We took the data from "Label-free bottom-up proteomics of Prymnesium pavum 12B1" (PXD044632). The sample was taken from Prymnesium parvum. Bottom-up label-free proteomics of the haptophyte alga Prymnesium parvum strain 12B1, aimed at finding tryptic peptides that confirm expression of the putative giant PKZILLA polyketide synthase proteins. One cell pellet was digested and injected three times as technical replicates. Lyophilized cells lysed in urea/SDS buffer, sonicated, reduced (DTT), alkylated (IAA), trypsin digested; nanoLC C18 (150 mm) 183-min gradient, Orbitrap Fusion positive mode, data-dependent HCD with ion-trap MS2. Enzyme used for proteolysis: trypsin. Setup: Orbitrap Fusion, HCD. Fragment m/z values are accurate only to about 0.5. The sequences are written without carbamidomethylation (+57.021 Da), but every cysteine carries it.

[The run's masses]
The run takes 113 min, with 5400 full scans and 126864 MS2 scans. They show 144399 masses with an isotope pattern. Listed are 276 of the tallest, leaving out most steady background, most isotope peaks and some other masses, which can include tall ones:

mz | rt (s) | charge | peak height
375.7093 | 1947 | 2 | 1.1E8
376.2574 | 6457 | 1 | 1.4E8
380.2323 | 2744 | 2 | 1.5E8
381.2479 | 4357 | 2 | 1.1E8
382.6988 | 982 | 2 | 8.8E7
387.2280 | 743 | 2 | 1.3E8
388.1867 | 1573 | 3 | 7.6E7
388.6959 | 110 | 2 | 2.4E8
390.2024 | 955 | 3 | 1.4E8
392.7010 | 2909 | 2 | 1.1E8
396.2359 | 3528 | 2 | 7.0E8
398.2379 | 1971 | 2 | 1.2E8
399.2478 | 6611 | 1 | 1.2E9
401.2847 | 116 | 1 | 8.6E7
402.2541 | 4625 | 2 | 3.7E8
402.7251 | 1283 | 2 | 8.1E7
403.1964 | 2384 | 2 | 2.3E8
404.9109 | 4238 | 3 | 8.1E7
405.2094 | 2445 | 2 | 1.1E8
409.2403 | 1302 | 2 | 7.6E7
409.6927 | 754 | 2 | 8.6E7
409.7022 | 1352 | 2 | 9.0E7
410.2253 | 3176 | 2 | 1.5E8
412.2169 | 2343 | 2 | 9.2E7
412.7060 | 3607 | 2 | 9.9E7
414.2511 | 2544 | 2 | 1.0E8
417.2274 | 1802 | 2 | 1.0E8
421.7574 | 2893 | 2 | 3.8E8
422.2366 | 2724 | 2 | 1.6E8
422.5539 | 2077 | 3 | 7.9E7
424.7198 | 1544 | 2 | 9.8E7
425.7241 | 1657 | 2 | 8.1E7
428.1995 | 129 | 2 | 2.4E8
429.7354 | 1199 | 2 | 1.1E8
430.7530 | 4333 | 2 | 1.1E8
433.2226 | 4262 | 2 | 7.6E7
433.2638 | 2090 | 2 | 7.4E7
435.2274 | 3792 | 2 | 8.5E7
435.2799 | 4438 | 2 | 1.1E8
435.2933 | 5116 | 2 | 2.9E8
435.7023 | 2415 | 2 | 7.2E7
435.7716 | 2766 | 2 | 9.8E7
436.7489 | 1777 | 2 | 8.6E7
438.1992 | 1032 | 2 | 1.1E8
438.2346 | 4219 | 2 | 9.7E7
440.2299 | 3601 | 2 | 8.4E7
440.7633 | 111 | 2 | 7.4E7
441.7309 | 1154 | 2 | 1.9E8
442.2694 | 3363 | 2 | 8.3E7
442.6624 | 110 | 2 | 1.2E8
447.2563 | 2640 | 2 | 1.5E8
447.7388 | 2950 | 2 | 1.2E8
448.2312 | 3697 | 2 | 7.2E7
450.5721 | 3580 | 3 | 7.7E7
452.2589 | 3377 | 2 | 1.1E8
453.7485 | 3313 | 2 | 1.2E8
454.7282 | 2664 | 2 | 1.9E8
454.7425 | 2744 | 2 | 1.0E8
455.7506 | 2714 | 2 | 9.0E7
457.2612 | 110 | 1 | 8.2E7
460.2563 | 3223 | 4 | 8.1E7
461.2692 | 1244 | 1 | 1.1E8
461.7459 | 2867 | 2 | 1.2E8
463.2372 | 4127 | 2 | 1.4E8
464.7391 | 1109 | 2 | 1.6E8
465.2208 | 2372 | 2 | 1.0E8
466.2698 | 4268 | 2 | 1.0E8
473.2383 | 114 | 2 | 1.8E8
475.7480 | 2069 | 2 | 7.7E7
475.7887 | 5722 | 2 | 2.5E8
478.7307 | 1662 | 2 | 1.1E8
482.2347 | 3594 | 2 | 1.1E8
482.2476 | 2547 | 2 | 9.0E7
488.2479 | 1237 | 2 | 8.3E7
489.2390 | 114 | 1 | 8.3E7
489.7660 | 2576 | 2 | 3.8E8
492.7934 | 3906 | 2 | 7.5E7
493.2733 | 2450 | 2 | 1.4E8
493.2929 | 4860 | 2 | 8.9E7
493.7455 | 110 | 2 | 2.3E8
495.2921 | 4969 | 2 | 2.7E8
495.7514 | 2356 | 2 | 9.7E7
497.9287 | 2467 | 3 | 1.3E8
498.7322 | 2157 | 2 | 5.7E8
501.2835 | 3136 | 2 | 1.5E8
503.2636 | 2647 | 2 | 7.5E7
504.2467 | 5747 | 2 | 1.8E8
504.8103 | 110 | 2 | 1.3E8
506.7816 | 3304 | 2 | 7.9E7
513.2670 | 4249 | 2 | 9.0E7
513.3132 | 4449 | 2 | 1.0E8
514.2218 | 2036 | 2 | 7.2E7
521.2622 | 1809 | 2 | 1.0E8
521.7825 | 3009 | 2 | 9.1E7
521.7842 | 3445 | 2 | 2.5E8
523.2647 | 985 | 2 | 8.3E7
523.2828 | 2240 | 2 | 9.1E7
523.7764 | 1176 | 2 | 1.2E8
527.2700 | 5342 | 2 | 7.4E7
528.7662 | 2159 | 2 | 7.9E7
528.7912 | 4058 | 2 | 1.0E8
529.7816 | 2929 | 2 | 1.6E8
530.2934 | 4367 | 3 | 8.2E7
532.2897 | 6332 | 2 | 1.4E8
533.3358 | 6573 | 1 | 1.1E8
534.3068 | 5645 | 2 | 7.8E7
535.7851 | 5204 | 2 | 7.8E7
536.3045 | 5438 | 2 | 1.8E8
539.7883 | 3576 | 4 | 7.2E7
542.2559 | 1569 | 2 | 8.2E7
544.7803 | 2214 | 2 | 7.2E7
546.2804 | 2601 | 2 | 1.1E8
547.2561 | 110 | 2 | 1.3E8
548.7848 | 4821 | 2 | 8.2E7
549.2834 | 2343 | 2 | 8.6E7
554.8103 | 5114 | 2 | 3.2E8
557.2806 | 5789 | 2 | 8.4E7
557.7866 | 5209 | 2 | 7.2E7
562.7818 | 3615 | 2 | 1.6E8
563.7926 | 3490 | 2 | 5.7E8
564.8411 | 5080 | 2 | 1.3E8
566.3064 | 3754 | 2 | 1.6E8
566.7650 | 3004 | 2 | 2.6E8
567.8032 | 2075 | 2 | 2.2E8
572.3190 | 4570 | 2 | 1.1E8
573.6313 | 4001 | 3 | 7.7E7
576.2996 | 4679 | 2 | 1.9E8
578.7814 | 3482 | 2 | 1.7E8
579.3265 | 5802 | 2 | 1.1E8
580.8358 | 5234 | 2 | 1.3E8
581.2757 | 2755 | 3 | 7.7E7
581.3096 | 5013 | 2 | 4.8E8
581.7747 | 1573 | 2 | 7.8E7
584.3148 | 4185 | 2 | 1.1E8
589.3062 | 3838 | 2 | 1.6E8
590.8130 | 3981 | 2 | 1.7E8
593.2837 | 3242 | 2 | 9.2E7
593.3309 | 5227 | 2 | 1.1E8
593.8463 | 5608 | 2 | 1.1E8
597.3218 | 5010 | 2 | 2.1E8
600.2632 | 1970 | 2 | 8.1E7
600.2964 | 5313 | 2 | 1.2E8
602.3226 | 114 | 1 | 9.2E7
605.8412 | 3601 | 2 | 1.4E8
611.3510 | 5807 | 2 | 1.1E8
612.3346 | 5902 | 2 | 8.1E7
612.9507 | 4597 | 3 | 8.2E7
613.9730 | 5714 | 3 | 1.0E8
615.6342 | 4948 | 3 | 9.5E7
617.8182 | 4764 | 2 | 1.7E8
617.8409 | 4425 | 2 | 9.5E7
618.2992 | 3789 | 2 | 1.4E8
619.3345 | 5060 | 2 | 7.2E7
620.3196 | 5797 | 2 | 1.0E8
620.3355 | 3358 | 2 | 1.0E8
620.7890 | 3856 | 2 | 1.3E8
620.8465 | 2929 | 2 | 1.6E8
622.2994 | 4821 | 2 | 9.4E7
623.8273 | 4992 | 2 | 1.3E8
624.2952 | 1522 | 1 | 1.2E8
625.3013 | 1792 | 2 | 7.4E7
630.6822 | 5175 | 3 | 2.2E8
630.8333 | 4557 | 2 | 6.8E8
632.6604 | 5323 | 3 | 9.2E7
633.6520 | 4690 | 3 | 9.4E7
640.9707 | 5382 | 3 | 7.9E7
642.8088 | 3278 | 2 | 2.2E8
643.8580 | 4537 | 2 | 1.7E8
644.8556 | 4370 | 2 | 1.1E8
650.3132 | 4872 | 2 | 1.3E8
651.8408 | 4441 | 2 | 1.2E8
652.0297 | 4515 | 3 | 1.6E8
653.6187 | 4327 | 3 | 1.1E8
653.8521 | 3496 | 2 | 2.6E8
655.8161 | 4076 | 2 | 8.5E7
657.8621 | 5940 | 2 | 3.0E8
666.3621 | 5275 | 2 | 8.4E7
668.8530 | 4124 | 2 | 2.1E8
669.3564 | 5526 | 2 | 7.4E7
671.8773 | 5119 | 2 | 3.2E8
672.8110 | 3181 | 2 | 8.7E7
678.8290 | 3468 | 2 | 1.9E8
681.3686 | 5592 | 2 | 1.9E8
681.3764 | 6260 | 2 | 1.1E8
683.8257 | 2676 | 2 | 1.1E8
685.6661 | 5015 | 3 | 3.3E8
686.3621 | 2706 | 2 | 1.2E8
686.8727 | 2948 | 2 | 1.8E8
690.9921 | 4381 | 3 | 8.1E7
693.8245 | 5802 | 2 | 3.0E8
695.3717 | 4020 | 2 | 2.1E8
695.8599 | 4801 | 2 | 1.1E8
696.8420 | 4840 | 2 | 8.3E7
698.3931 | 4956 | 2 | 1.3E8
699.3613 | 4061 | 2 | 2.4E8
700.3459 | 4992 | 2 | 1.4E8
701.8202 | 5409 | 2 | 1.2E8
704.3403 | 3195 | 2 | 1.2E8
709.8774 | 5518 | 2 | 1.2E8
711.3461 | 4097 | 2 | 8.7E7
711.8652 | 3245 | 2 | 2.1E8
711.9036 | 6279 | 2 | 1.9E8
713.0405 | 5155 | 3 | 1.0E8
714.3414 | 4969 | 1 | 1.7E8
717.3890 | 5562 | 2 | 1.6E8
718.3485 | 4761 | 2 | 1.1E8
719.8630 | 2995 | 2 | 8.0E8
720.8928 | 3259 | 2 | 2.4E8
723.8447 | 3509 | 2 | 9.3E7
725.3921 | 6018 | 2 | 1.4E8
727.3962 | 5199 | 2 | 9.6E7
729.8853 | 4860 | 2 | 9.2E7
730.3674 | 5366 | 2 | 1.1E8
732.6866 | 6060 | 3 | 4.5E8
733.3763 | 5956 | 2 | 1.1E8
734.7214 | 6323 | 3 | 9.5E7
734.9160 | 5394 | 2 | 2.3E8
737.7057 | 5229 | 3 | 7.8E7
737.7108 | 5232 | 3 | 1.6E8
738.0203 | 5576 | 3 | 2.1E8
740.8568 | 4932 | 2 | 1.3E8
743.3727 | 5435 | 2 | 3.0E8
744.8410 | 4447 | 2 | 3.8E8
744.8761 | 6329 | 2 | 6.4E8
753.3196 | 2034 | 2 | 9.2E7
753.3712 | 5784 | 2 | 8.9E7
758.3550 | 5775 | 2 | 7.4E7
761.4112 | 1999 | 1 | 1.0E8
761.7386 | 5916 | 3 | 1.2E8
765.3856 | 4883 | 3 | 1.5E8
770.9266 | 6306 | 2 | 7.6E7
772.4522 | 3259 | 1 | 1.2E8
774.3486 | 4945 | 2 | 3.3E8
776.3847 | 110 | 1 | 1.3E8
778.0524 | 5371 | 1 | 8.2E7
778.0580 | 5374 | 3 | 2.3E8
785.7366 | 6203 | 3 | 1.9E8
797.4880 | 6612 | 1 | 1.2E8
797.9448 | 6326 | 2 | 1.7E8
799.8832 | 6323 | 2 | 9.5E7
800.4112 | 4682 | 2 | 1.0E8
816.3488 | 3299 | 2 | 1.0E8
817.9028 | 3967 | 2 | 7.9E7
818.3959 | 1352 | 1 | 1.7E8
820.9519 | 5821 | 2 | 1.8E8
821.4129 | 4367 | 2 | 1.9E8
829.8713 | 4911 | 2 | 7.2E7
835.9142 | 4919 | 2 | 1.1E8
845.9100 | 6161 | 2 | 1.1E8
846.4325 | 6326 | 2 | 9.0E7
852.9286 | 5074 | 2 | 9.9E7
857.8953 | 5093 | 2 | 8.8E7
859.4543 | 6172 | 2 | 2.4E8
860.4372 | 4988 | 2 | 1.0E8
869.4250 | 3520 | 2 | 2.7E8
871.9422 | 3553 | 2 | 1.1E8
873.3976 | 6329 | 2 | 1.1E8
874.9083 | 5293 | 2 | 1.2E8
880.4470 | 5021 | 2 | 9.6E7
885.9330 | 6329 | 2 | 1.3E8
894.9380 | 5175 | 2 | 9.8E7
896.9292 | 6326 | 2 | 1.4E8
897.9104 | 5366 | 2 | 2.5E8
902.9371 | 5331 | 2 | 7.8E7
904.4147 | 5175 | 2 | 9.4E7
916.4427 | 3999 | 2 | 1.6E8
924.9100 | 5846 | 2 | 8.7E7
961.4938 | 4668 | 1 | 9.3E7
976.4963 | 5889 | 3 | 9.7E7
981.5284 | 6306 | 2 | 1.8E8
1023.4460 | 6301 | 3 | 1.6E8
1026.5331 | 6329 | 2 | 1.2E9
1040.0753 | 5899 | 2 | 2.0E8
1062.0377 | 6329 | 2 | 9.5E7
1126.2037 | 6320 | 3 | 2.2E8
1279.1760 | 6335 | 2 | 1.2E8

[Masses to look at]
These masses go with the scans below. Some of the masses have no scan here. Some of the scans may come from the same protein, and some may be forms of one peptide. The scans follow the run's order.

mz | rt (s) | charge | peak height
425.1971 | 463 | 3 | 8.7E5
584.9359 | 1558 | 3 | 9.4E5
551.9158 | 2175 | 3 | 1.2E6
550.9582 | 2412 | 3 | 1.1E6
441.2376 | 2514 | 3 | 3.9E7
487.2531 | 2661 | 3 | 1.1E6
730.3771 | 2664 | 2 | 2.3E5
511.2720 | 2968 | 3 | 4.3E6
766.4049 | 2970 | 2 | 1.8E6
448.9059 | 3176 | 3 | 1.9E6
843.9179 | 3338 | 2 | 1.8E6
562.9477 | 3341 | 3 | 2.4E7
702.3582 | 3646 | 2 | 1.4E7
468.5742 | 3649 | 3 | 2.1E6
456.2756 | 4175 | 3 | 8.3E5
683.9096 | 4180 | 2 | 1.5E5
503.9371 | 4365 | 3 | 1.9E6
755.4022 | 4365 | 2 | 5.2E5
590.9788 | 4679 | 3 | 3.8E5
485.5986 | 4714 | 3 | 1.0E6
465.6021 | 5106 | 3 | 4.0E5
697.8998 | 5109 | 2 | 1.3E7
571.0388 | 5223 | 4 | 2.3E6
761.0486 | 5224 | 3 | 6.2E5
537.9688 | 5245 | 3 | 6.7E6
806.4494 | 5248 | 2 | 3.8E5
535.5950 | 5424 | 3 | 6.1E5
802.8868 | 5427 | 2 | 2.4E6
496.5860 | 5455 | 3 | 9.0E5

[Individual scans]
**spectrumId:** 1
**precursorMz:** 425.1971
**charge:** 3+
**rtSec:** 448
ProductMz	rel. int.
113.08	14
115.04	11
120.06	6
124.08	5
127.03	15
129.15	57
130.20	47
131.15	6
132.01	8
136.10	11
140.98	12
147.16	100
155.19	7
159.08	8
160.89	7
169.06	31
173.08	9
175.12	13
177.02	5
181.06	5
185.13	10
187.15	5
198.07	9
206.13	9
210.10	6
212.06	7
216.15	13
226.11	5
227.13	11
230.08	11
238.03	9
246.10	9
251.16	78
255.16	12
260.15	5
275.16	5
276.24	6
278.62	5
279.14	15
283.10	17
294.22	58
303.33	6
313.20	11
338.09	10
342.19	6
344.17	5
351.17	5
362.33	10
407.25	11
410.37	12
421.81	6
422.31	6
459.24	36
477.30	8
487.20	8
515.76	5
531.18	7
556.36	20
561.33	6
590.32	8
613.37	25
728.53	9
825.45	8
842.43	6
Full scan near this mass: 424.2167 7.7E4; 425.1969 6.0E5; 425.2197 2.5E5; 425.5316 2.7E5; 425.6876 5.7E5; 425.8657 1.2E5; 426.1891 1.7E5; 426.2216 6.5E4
Match: EGGGMNDGPPSKK
Assignment confidence: very high, 99%
Other possibilities: nothing close
Explained peaks:
ion	m/z
y1-H2O	129.15
y1	147.16
a2	159.08
b2-H2O	169.06
b2	187.15
a3	216.15
b3-H2O	226.11
y2	275.16
b4-H2O	283.10
y3	362.33
y8 2+	421.81
y4	459.24
y9 2+	487.20
y10 2+	515.76
y5	556.36
y6	613.37
y7	728.53
y8-NH3	825.45
y8	842.43

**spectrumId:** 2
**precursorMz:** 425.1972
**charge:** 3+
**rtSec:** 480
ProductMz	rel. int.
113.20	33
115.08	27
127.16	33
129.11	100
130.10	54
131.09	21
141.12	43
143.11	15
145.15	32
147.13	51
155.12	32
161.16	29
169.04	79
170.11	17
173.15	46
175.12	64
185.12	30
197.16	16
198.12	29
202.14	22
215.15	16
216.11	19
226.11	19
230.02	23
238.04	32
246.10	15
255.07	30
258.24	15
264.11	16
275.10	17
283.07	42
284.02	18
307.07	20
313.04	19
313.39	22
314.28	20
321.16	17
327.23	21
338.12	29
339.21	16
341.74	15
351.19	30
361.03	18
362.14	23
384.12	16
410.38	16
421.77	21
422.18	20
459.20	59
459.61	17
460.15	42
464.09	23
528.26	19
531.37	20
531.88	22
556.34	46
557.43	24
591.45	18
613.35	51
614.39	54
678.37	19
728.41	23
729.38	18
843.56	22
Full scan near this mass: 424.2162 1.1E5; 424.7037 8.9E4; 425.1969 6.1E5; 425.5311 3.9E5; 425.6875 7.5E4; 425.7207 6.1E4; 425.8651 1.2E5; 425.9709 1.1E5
The same precursor as scan 1. Shared peaks include scan 1's y1, y2, y3, y4, y5, y6, y7 and y8 2+.
Match: EGGGMNDGPPSKK
Assignment confidence: very high, 99%
Other possibilities: nothing close
Explained peaks:
ion	m/z
y1-H2O	129.11
y1	147.13
b2-H2O	169.04
a3	216.11
b3-H2O	226.11
y2	275.10
b4-H2O	283.07
y6 2+	307.07
y3	362.14
y8 2+	421.77
y4	459.20
y5	556.34
y6	613.35
y7	728.41

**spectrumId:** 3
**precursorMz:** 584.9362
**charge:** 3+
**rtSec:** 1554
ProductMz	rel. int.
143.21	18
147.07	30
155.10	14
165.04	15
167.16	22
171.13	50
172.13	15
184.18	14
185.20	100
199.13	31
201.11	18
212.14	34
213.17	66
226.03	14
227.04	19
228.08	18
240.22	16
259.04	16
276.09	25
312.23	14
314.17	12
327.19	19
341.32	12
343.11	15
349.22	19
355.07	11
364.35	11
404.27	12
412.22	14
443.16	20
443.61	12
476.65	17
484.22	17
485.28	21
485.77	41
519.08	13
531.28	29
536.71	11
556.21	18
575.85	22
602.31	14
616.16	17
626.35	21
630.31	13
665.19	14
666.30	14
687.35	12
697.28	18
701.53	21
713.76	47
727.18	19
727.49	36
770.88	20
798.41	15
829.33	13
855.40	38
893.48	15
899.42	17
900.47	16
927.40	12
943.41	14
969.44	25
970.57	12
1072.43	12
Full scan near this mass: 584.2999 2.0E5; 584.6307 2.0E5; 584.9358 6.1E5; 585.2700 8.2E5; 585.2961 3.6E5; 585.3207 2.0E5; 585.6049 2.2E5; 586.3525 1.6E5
Match: VLNPGAEEGHQSEEEK
Assignment confidence: very high, 99%
Other possibilities: nothing close
Explained peaks:
ion	m/z
y1	147.07
a2	185.20
b2	213.17
y2	276.09
b3	327.19
y9 2+	536.71
y12 2+	665.19
y13 2+	713.76
y14 2+	770.88
y8	943.41
y9	1072.43

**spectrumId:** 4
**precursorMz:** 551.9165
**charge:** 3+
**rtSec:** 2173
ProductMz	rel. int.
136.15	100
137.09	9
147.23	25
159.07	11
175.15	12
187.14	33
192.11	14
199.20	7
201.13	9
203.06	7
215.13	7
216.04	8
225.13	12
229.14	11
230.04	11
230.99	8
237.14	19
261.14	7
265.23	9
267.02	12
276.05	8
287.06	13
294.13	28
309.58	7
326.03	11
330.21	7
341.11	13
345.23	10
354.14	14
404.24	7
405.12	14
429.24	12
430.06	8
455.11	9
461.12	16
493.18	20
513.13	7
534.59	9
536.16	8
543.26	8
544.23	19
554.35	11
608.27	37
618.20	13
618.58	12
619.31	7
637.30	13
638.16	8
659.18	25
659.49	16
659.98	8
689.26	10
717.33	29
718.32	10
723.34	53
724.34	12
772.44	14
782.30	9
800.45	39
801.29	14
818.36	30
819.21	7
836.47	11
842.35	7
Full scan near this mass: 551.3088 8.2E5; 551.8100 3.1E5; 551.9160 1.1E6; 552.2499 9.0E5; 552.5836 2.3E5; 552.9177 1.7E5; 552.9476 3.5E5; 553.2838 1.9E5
Match: YTSHEVTIDDAQM[+15.9949]K
Assignment confidence: very high, 99%
Other possibilities: nothing close
Explained peaks:
ion	m/z
Imm-Y	136.15
y1	147.23
a2	237.14
b2	265.23
y2-H2O	276.05
y2	294.13
b5 2+	309.58
y3-H2O	404.24
y4	493.18
y5	608.27
b5	618.20
b6	717.33
b6 isotope	718.32
y6	723.34
y6 isotope	724.34
b7	818.36
b7 isotope	819.21
y7	836.47

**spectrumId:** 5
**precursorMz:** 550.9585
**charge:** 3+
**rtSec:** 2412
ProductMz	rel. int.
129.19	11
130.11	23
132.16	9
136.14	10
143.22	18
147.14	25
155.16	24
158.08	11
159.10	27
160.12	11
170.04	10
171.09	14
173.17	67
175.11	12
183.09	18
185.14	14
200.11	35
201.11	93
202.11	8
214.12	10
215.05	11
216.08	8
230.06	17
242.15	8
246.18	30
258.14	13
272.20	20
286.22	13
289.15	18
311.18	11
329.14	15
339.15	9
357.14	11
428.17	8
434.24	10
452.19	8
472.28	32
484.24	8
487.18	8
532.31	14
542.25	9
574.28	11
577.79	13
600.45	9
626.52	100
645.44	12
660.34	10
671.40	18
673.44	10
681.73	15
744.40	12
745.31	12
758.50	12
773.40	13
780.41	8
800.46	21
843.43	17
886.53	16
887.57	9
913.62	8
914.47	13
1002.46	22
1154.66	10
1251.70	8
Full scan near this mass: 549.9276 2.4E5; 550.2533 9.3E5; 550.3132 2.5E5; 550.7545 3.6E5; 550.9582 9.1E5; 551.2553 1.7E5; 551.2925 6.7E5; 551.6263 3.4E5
Match: AEAQPGPSLEAKPEVK
Assignment confidence: very high, 99%
Other possibilities: nothing close
Explained peaks:
ion	m/z
y1-NH3	130.11
y1	147.14
a2	173.17
b2-H2O	183.09
b2	201.11
y2	246.18
b3	272.20
y4	472.28
y14 3+	484.24
y11 2+	577.79
y5	600.45
y12 2+	626.52
y6	671.40
y7	800.46
y8	913.62
y11	1154.66
y12	1251.70

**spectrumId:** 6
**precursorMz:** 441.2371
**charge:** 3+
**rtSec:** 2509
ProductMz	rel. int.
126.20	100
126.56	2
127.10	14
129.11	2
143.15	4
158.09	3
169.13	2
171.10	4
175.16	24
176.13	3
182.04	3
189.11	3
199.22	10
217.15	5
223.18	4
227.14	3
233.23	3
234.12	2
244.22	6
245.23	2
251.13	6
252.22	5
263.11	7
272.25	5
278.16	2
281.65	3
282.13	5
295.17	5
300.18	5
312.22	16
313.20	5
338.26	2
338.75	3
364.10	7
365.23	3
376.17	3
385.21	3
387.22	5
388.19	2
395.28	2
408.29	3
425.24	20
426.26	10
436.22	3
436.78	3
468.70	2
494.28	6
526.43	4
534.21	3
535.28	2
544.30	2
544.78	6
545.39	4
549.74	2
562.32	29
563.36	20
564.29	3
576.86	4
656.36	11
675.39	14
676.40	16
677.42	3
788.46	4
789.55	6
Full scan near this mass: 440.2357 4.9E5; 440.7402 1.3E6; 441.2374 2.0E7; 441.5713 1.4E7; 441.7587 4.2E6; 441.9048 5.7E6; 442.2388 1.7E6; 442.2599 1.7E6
Match: no confident match

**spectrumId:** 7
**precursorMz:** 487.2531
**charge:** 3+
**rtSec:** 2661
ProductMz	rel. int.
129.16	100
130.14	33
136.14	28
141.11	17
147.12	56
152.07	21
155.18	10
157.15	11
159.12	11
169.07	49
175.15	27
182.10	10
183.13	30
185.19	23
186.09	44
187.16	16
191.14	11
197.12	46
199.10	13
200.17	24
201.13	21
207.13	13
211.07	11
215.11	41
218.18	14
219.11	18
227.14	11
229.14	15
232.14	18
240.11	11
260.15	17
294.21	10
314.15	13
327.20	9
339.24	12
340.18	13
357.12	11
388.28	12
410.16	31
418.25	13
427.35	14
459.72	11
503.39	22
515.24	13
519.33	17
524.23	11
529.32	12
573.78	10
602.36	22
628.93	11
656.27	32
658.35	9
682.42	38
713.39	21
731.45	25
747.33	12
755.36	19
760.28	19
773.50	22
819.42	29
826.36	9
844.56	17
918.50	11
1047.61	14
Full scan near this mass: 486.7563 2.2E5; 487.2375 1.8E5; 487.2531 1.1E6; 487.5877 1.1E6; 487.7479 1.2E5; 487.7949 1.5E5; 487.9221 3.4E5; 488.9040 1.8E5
Match: GQQVEVHYTGTLK
Assignment confidence: very high, 99%
Other possibilities: nothing close
Explained peaks:
ion	m/z
y1-H2O	129.16
Imm-Y	136.14
y1	147.12
b2-NH3	169.07
b2	186.09
y2	260.15
b3	314.15
y7 2+	410.16
y4	418.25
y8 2+	459.72
y5	519.33
b5-H2O or y9 2+	524.23
y10 2+	573.78
y6	682.42
y7	819.42
y8	918.50
y9	1047.61

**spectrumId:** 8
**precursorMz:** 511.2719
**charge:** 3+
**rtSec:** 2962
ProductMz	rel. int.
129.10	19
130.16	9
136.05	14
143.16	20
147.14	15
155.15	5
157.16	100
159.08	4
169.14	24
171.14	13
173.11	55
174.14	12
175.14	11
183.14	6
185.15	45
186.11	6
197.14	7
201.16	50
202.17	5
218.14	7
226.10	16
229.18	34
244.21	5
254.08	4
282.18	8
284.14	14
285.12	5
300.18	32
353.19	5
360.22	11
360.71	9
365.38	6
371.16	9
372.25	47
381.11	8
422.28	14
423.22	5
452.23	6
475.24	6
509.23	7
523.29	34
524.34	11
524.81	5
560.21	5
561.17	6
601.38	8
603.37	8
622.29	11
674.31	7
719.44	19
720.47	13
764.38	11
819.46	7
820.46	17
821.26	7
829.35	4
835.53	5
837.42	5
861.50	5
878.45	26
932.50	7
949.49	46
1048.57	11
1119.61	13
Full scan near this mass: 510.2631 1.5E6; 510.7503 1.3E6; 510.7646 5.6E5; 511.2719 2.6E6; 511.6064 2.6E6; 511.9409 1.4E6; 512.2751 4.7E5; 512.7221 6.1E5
Match: AIVEAVANYNDPKK
Assignment confidence: very high, 99%
Other possibilities: nothing close
Explained peaks:
ion	m/z
y1-H2O	129.10
Imm-Y	136.05
y1	147.14
a2	157.16
b2	185.15
y4 2+	244.21
b3	284.14
y3	372.25
y8 2+	475.24
b10 2+	523.29
y9 2+	524.81
y5	601.38
y12 2+	674.31
y6	764.38
y7	878.45
y8-NH3	932.50
y8	949.49
y9	1048.57
y10	1119.61

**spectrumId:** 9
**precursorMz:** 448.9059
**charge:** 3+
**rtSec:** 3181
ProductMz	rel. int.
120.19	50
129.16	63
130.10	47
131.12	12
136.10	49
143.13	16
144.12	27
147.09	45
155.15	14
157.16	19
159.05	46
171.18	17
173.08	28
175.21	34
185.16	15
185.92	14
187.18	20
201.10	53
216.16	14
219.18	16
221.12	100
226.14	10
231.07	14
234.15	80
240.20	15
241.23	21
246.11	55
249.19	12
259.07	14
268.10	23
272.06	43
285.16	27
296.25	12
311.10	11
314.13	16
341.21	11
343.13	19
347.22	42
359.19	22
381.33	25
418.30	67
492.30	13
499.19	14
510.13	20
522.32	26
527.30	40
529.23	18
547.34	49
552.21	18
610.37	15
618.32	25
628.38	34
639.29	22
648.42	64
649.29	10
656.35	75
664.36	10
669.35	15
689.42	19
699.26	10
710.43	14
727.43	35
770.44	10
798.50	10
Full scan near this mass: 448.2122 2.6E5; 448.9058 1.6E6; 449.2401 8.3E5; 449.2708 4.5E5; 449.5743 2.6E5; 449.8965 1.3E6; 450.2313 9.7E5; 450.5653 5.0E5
Match: QRLEEAAEALSK
Assignment confidence: very high, 99%
Other possibilities: nothing close
Explained peaks:
ion	m/z
y1-H2O	129.16
b2 2+	143.13
y1	147.09
y2-H2O	216.16
y2	234.15
b2-NH3	268.10
b2	285.16
y3	347.22
y4	418.30
b4	527.30
y5	547.34
y6	618.32
b5-NH3	639.29
b5	656.35
y7	689.42
b6	727.43
b7	798.50

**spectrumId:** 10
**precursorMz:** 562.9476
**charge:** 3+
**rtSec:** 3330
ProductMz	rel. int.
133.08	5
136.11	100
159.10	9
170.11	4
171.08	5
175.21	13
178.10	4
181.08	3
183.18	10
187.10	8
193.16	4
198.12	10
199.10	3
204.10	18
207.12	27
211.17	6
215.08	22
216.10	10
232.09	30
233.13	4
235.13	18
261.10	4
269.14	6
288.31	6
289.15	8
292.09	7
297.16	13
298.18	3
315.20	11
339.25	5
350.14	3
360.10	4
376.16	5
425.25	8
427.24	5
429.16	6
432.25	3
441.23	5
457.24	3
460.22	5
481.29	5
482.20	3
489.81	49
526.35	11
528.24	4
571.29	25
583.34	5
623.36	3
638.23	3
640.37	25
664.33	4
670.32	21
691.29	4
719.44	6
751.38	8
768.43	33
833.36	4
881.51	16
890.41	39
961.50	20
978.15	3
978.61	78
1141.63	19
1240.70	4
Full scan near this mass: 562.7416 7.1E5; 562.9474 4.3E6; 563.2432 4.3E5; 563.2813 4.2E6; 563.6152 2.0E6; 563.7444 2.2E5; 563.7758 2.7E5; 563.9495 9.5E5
Match: ACQSVYPLQNTHIR
Assignment confidence: very high, 99%
Other possibilities: nothing close
Explained peaks:
ion	m/z
Imm-Y	136.11
y1	175.21
a2	204.10
b2-NH3 or b4-H2O 2+	215.08
b2	232.09
y2	288.31
b3	360.10
y3	425.25
b4-H2O	429.16
y7-H2O 2+	432.25
y7 2+	441.23
b8 2+	460.22
y8 2+	489.81
y4	526.35
b5-H2O	528.24
y9 2+	571.29
y5	640.37
y11 2+	664.33
y12-H2O 2+	719.44
y6-NH3	751.38
y6	768.43
y7	881.51
y8-NH3	961.50
y8	978.61
y9	1141.63
y10	1240.70

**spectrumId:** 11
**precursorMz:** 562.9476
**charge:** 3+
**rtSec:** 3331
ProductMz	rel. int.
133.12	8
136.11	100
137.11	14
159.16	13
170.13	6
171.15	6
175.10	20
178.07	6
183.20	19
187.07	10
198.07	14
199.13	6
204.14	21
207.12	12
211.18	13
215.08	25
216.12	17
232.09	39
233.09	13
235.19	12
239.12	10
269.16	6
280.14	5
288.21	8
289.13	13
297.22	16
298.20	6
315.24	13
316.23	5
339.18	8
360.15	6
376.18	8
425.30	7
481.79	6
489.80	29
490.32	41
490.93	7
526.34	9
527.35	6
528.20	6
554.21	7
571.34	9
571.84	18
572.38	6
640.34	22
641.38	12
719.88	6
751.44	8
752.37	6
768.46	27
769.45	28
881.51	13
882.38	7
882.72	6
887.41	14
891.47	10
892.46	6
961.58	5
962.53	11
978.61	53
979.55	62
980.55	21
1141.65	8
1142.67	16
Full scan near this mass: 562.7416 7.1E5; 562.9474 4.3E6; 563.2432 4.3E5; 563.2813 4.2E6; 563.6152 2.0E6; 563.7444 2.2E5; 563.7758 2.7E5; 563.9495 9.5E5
The same precursor as scan 10 and at about the same time. Shared peaks include that scan's y4, y5, y6, y7, y8, y8 2+, y9 and y9 2+.
Match: ACQSVYPLQNTHIR
Assignment confidence: very high, 99%
Other possibilities: nothing close
Explained peaks:
ion	m/z
Imm-Y	136.11
y1	175.10
a2	204.14
b2	232.09
y2	288.21
b3	360.15
y3	425.30
y8 2+	489.80
y4	526.34
y9 2+	571.34
y5	640.34
y5 isotope	641.38
y6-NH3	751.44
y6	768.46
y7	881.51
y7 isotope	882.38
y8-NH3	961.58
y8	978.61
y9	1141.65

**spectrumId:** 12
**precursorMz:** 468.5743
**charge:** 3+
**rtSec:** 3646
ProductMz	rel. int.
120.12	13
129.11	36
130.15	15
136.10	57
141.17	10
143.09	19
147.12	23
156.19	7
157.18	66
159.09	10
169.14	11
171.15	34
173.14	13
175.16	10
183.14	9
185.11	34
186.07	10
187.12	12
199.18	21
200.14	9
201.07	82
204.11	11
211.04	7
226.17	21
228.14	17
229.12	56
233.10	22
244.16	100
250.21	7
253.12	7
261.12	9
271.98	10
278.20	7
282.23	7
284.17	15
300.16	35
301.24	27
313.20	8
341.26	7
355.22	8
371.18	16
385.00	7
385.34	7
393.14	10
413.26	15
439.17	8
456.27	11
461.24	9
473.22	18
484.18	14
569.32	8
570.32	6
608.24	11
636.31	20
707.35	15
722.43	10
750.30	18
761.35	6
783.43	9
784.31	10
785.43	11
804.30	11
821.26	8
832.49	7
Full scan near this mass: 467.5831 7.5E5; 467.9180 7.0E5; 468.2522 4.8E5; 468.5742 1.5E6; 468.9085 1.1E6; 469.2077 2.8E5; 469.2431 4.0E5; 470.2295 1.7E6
Relative to scan 8, this peptide measures about 128.09 Da lighter. Shared peaks include scan 8's b2, b3 and y1. Shifted by that mass: that scan's y3 to 244.16 (y2 here), y5 to 473.22 (y4 here), y6 to 636.31 (y5 here), y7 to 750.30 (y6 here), y8 to 821.26 (y7 here).
Match: AIVEAVANYNDPK
Assignment confidence: very high, 99%
Other possibilities: nothing close
Explained peaks:
ion	m/z
y1-H2O	129.11
Imm-Y	136.10
y1	147.12
a2	157.18
b2	185.11
y2-H2O	226.17
y2	244.16
b3	284.17
y3-H2O	341.26
b8 2+	385.00
b4	413.26
a5 or y4-NH3	456.27
y4	473.22
b5	484.18
y5	636.31
y6	750.30
y7-NH3	804.30
y7	821.26

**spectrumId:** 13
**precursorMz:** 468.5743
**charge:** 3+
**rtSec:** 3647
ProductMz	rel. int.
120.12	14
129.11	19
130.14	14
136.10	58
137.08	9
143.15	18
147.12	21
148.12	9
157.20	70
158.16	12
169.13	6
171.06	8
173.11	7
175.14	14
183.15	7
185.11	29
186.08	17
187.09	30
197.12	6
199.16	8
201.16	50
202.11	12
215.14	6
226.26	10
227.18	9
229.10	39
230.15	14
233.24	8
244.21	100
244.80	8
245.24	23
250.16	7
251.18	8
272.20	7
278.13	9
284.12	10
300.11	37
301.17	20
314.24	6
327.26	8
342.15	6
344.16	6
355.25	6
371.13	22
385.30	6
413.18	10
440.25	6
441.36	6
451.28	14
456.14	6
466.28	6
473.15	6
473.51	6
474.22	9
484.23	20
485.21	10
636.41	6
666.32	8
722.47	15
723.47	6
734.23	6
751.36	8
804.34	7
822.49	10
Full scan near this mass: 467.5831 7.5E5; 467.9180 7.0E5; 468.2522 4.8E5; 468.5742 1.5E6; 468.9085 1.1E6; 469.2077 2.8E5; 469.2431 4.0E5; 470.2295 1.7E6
Same precursor as scan 12 and at about the same time. Recurring here: scan 12's b2, b3, b4, b5, y1, y2 and y4.
Match: AIVEAVANYNDPK
Assignment confidence: very high, 99%
Other possibilities: nothing close
Explained peaks:
ion	m/z
y1-H2O	129.11
Imm-Y	136.10
y1	147.12
a2	157.20
b2	185.11
y2	244.21
b3	284.12
y3-NH3	342.15
b4	413.18
y4	473.15
b5	484.23

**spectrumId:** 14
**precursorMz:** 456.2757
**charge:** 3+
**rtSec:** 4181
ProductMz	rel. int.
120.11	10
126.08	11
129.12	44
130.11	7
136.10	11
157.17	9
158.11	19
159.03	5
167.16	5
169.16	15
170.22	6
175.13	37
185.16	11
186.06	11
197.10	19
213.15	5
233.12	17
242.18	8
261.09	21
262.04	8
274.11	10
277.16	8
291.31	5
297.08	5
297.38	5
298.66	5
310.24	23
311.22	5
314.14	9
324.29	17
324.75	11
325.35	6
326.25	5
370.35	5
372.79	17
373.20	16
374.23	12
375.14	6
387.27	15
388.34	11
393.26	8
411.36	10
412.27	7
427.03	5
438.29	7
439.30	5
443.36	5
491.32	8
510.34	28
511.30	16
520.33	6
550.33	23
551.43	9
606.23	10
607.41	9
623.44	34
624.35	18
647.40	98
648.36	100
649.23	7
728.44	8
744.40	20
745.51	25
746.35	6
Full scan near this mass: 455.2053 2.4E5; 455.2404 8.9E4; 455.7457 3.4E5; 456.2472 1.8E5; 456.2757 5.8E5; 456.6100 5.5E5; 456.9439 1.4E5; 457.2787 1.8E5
Match: NAKPVLPPYLVR
Assignment confidence: very high, 99%
Other possibilities: nothing close
Explained peaks:
ion	m/z
Imm-Y	136.10
a2 or y1-NH3	158.11
y1	175.13
b2	186.06
y2	274.11
b3	314.14
y5 2+	324.29
y3-NH3	370.35
y6 2+	372.79
y3	387.27
b4-H2O	393.26
b4	411.36
b5	510.34
y4	550.33
y4 isotope	551.43
b6	623.44
b6 isotope	624.35
y5	647.40
y6	744.40

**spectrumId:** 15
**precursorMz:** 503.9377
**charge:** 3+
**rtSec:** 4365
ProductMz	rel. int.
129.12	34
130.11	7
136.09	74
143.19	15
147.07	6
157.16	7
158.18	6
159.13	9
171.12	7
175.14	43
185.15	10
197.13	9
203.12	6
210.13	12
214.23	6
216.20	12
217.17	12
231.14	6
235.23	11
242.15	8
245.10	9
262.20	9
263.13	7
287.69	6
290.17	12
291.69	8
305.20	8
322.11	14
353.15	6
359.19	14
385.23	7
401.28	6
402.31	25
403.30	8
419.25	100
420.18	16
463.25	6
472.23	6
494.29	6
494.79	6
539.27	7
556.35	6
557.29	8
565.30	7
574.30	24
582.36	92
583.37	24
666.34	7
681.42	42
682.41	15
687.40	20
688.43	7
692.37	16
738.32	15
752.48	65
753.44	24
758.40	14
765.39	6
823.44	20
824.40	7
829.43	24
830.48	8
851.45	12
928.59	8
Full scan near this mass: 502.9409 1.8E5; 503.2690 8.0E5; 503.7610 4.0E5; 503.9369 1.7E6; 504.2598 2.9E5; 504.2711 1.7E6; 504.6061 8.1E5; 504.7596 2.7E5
Match: SKTEQLAAVYPFR
Assignment confidence: very high, 98%
Other possibilities: nothing close
Explained peaks:
ion	m/z
Imm-Y	136.09
y1-H2O	157.16
b3 2+	159.13
y1	175.14
y3 2+	210.13
b2	216.20
b5 2+	287.69
y4 2+	291.69
y2-NH3	305.20
y2	322.11
y3-H2O	401.28
y3-NH3	402.31
y3-NH3 isotope	403.30
y3	419.25
y3 isotope	420.18
b5-H2O	556.35
b5-NH3	557.29
y4-NH3	565.30
b5	574.30
y4	582.36
y4 isotope	583.37
y5	681.42
y5 isotope	682.41
b6	687.40
b6 isotope	688.43
y6	752.48
y6 isotope	753.44
b7	758.40
y7	823.44
y7 isotope	824.40
b8	829.43
b8 isotope	830.48
b9	928.59

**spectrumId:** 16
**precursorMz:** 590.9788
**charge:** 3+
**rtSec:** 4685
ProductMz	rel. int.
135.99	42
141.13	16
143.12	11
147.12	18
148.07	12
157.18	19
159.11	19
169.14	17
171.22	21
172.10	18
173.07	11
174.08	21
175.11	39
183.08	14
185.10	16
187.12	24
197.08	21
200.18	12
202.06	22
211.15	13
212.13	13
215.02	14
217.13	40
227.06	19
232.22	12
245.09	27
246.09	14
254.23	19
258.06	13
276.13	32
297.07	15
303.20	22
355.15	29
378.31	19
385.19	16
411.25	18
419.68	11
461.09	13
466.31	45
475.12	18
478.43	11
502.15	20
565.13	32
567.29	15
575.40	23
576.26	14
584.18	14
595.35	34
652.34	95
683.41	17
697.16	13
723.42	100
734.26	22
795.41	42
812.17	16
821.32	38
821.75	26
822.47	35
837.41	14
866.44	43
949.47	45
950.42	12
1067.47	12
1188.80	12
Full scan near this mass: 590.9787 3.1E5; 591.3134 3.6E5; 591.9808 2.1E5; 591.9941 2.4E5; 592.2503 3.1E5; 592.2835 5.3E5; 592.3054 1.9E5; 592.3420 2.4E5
Match: MPRPLPEQVASVYAGR
Assignment confidence: very high, 99%
Other possibilities: nothing close
Explained peaks:
ion	m/z
Imm-Y	135.99
y1	175.11
b2-H2O	211.15
y2	232.22
y3	303.20
b3	385.19
b7 2+	411.25
y4	466.31
y5	565.13
b5	595.35
y6	652.34
y7	723.42
b7	821.32
b8	949.47

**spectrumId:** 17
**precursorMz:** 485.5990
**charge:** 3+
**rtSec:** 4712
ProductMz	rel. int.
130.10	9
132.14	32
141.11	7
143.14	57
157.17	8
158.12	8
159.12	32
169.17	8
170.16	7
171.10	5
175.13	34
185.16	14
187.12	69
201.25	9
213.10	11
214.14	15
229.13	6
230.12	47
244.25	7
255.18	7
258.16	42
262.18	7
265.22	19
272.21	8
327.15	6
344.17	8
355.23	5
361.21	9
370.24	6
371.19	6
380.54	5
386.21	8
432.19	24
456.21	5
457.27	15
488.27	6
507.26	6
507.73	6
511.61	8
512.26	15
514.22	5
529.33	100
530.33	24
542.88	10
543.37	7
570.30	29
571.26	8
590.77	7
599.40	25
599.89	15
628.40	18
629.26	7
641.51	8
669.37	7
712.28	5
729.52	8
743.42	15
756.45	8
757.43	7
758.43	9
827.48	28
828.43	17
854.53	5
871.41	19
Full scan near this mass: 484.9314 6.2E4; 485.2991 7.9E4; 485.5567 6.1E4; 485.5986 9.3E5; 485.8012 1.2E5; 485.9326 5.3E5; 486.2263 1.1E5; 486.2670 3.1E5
Match: no reliable match

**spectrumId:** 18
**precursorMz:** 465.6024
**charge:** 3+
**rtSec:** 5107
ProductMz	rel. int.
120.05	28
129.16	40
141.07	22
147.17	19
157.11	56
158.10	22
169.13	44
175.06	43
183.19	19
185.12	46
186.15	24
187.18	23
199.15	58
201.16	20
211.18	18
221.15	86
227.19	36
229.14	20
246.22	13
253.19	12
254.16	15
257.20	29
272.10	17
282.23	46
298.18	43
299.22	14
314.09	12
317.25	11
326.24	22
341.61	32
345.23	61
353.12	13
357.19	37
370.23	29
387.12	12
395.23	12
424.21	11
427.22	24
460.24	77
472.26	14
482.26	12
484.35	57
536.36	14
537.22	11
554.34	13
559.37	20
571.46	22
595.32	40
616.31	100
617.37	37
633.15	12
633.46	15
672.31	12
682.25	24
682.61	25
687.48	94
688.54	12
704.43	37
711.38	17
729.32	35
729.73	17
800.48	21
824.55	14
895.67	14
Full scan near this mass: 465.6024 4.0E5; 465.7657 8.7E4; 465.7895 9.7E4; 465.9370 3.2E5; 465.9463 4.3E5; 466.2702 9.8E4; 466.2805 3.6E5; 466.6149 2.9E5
Match: LLAEPALAGVDVAR
Assignment confidence: very high, 99%
Other possibilities: nothing close
Explained peaks:
ion	m/z
y1-H2O	157.11
y1	175.06
a2	199.15
b2	227.19
y2-NH3	229.14
y2	246.22
b3	298.18
y3	345.23
b4	427.22
y4	460.24
y5	559.37
b6	595.32
y6	616.31
y6 isotope	617.37
y7	687.48
y7 isotope	688.54
y8	800.48

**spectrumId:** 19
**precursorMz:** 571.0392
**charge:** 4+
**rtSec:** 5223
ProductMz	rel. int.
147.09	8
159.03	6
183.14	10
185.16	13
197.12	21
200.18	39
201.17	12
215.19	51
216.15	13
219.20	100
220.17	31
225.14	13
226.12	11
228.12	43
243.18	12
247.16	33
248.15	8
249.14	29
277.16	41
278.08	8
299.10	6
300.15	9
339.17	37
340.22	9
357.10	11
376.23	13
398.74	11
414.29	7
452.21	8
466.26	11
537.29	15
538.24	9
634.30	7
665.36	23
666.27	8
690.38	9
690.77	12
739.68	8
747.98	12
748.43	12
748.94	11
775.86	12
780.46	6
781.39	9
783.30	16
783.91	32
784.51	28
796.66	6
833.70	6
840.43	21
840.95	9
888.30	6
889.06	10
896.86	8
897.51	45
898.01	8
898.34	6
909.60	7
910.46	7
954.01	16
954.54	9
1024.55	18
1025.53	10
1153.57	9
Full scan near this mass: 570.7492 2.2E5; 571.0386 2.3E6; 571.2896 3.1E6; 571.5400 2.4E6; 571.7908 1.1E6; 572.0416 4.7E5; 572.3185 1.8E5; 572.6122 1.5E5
Match: VFEINLADLNKDEDQAYRK
Assignment confidence: very high, 99%
Other possibilities: nothing close
Explained peaks:
ion	m/z
y1	147.09
a2	219.20
b2	247.16
b3	376.23
y3	466.26
y4	537.29
y10 2+	634.30
y5	665.36
y5 isotope	666.27
y11 2+	690.77
y12 2+	747.98
y6	780.46
y13 2+	783.30
y15 2+	896.86
y7	909.60
y8	1024.55
y8 isotope	1025.53

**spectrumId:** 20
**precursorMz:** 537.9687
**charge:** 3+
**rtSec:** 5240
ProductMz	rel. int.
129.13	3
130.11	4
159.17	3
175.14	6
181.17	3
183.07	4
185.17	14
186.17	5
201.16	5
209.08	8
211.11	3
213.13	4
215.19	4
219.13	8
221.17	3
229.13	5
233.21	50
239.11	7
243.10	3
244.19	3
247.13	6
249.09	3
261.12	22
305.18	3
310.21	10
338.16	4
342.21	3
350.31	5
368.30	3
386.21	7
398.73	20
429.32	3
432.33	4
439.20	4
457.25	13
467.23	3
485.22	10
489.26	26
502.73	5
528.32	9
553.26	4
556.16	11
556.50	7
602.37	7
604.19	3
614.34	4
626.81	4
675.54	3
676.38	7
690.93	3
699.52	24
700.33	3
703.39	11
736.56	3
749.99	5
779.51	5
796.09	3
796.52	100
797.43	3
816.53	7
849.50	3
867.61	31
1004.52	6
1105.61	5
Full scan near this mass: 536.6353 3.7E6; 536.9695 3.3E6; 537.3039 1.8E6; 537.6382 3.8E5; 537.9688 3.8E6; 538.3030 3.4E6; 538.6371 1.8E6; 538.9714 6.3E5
Match: IFVFTHAPPIGSGLR
Assignment confidence: very high, 99%
Other possibilities: nothing close
Explained peaks:
ion	m/z
y1	175.14
a2	233.21
b2	261.12
y7 2+	350.31
y8 2+	398.73
y4	432.33
b8 2+	457.25
y5	489.26
y6	602.37
y13 2+	676.38
y7	699.52
y7 isotope	700.33
y14 2+	749.99
y8	796.52
y8 isotope	797.43
b7	816.53
y9	867.61
y10	1004.52

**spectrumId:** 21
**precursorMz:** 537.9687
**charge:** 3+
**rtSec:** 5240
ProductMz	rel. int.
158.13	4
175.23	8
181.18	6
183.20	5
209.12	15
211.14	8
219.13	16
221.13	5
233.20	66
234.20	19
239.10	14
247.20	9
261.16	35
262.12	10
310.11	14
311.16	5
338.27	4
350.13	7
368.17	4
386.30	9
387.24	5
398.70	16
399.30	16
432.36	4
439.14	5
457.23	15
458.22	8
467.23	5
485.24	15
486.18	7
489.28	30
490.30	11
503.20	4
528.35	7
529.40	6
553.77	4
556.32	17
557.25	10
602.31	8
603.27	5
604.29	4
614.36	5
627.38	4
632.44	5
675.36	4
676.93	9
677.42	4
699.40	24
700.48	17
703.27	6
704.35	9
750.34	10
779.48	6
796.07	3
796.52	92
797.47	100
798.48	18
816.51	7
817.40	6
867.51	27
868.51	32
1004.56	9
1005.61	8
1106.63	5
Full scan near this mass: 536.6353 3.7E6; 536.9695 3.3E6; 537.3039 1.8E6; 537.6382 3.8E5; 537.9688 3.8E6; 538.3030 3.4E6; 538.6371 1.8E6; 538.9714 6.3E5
The same precursor as scan 20 and at about the same time. Recurring here: that scan's y6, y7, y7 2+, y8, y8 2+, y9, y10 and y14 2+.
Match: IFVFTHAPPIGSGLR
Assignment confidence: very high, 99%
Other possibilities: nothing close
Explained peaks:
ion	m/z
y1-NH3	158.13
y1	175.23
a2	233.20
b2	261.16
y7 2+	350.13
y8 2+	398.70
y4	432.36
b8 2+	457.23
y5	489.28
y5 isotope	490.30
y6	602.31
y7	699.40
y14 2+	750.34
y8-NH3	779.48
y8	796.52
b7	816.51
y9	867.51
y10	1004.56

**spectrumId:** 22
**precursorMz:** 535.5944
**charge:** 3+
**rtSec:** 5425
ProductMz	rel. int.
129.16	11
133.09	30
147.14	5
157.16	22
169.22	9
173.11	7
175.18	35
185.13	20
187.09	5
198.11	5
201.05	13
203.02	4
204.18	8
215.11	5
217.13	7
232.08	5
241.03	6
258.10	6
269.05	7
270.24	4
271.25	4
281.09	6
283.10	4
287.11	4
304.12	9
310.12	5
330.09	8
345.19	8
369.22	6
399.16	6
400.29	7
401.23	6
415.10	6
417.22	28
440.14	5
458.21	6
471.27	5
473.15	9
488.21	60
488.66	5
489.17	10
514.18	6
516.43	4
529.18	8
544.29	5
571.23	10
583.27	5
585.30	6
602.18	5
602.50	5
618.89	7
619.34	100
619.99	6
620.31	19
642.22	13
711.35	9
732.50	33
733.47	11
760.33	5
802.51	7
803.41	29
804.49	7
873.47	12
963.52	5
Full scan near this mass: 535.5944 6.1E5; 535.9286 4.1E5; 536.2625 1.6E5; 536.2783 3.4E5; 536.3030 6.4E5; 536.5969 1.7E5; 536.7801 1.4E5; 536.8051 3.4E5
Match: IAEEAGACAIMALER
Assignment confidence: very high, 99%
Other possibilities: nothing close
Explained peaks:
ion	m/z
a2 or y1-H2O	157.16
y1	175.18
b2	185.13
y2-NH3	287.11
y2	304.12
y5 2+	310.12
y3	417.22
y4-NH3	471.27
y4	488.21
b5	514.18
b6	571.23
y5	619.34
b7	642.22
y6	732.50
y6 isotope	733.47
y7	803.41
y7 isotope	804.49
b9	873.47
y8	963.52

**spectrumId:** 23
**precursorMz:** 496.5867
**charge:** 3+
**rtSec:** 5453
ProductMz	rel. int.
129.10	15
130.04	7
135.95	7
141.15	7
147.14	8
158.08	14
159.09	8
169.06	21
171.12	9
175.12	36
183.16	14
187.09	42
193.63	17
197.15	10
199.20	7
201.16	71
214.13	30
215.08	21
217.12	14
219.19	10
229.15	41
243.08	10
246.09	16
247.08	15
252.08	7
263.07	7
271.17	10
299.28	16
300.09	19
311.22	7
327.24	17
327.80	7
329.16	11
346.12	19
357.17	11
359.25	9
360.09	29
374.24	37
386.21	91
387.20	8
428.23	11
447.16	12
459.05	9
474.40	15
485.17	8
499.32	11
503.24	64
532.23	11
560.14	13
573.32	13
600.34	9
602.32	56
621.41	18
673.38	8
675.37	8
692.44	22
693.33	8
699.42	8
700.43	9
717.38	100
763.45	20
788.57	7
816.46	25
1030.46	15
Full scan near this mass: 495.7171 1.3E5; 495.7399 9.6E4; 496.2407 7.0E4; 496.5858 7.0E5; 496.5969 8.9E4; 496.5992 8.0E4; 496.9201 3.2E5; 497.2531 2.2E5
Match: GGVIMDVVDVEQAR
Assignment confidence: very high, 99%
Other possibilities: nothing close
Explained peaks:
ion	m/z
y1-NH3	158.08
y1	175.12
b3	214.13
y2-NH3	229.15
y2	246.09
y4 2+	252.08
b4	327.24
b7-H2O 2+	327.80
y3-NH3	357.17
y6 2+	359.25
y3	374.24
b8 2+	386.21
y4	503.24
b6	573.32
y5	602.32
y6-H2O	699.42
y6	717.38
y7	816.46
y9	1030.46

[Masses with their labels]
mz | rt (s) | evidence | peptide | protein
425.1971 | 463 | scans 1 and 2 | EGGGMNDGPPSKK | pyridoxal 5'-phosphate synthase (glutamine hydrolyzing) (A0AB34J3T8)
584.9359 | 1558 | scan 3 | VLNPGAEEGHQSEEEK | Protein kinase domain-containing protein (A0AB34JDT4)
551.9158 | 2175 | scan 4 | YTSHEVTIDDAQM[+15.9949]K | EF-hand domain-containing protein (A0AB34IHZ3)
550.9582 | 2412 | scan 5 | AEAQPGPSLEAKPEVK | Transcription elongation factor S-II (A0AB34IBS1)
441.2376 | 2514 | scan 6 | unknown | -
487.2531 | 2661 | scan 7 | GQQVEVHYTGTLK | peptidylprolyl isomerase (A0AB34IF08)
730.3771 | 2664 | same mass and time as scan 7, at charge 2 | GQQVEVHYTGTLK | peptidylprolyl isomerase (A0AB34IF08)
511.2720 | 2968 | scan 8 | AIVEAVANYNDPKK | pyridoxal 5'-phosphate synthase (glutamine hydrolyzing) (A0AB34J3T8)
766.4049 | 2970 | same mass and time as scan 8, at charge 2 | AIVEAVANYNDPKK | pyridoxal 5'-phosphate synthase (glutamine hydrolyzing) (A0AB34J3T8)
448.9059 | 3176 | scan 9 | QRLEEAAEALSK | Clathrin light chain (A0AB34IZU8)
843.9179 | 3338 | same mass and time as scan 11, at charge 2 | ACQSVYPLQNTHIR | Small ribosomal subunit protein eS1 (A0AB34IT31)
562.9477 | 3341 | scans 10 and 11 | ACQSVYPLQNTHIR | Small ribosomal subunit protein eS1 (A0AB34IT31)
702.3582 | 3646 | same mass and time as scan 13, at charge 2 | AIVEAVANYNDPK | pyridoxal 5'-phosphate synthase (glutamine hydrolyzing) (A0AB34J3T8)
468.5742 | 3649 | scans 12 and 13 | AIVEAVANYNDPK | pyridoxal 5'-phosphate synthase (glutamine hydrolyzing) (A0AB34J3T8)
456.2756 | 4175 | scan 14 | NAKPVLPPYLVR | Glutathione-disulfide reductase (A0AB34JAR2)
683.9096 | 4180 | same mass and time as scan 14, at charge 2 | NAKPVLPPYLVR | Glutathione-disulfide reductase (A0AB34JAR2)
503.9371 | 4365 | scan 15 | SKTEQLAAVYPFR | V-type proton ATPase subunit C (A0AB34ITP9)
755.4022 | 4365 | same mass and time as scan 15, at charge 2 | SKTEQLAAVYPFR | V-type proton ATPase subunit C (A0AB34ITP9)
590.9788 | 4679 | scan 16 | MPRPLPEQVASVYAGR | 50S ribosomal protein L17 (A0AB34IC79)
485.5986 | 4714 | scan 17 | unknown | -
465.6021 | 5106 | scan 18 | LLAEPALAGVDVAR | Ferredoxin--nitrite reductase, chloroplastic (A0AB34IXA9)
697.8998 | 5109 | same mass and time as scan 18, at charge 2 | LLAEPALAGVDVAR | Ferredoxin--nitrite reductase, chloroplastic (A0AB34IXA9)
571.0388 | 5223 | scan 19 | VFEINLADLNKDEDQAYRK | Small ribosomal subunit protein eS1 (A0AB34IT31)
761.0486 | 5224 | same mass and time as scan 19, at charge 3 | VFEINLADLNKDEDQAYRK | Small ribosomal subunit protein eS1 (A0AB34IT31)
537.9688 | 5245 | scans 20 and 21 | IFVFTHAPPIGSGLR | EF-hand domain-containing protein (A0AB34IHZ3)
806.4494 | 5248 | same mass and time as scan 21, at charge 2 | IFVFTHAPPIGSGLR | EF-hand domain-containing protein (A0AB34IHZ3)
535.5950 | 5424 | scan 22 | IAEEAGACAIMALER | pyridoxal 5'-phosphate synthase (glutamine hydrolyzing) (A0AB34J3T8)
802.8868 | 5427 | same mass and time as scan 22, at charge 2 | IAEEAGACAIMALER | pyridoxal 5'-phosphate synthase (glutamine hydrolyzing) (A0AB34J3T8)
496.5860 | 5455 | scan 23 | GGVIMDVVDVEQAR | pyridoxal 5'-phosphate synthase (glutamine hydrolyzing) (A0AB34J3T8)

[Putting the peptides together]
- Scans 1, 2, 8, 12, 13, 22 and 23: 5 peptides of pyridoxal 5'-phosphate synthase (glutamine hydrolyzing) (AB1Y20_006177, A0AB34J3T8). These scans cover residues 37-65, 268-281 and 309-321 of its 328 residues.
- Scans 4, 20 and 21: 2 peptides of EF-hand domain-containing protein (AB1Y20_013672, A0AB34IHZ3). These scans cover residues 197-210 and 227-241 of its 677 residues.
- Scans 10, 11 and 19: 2 peptides of Small ribosomal subunit protein eS1 (AB1Y20_008454, A0AB34IT31). These scans cover residues 65-83 and 200-213 of its 270 residues.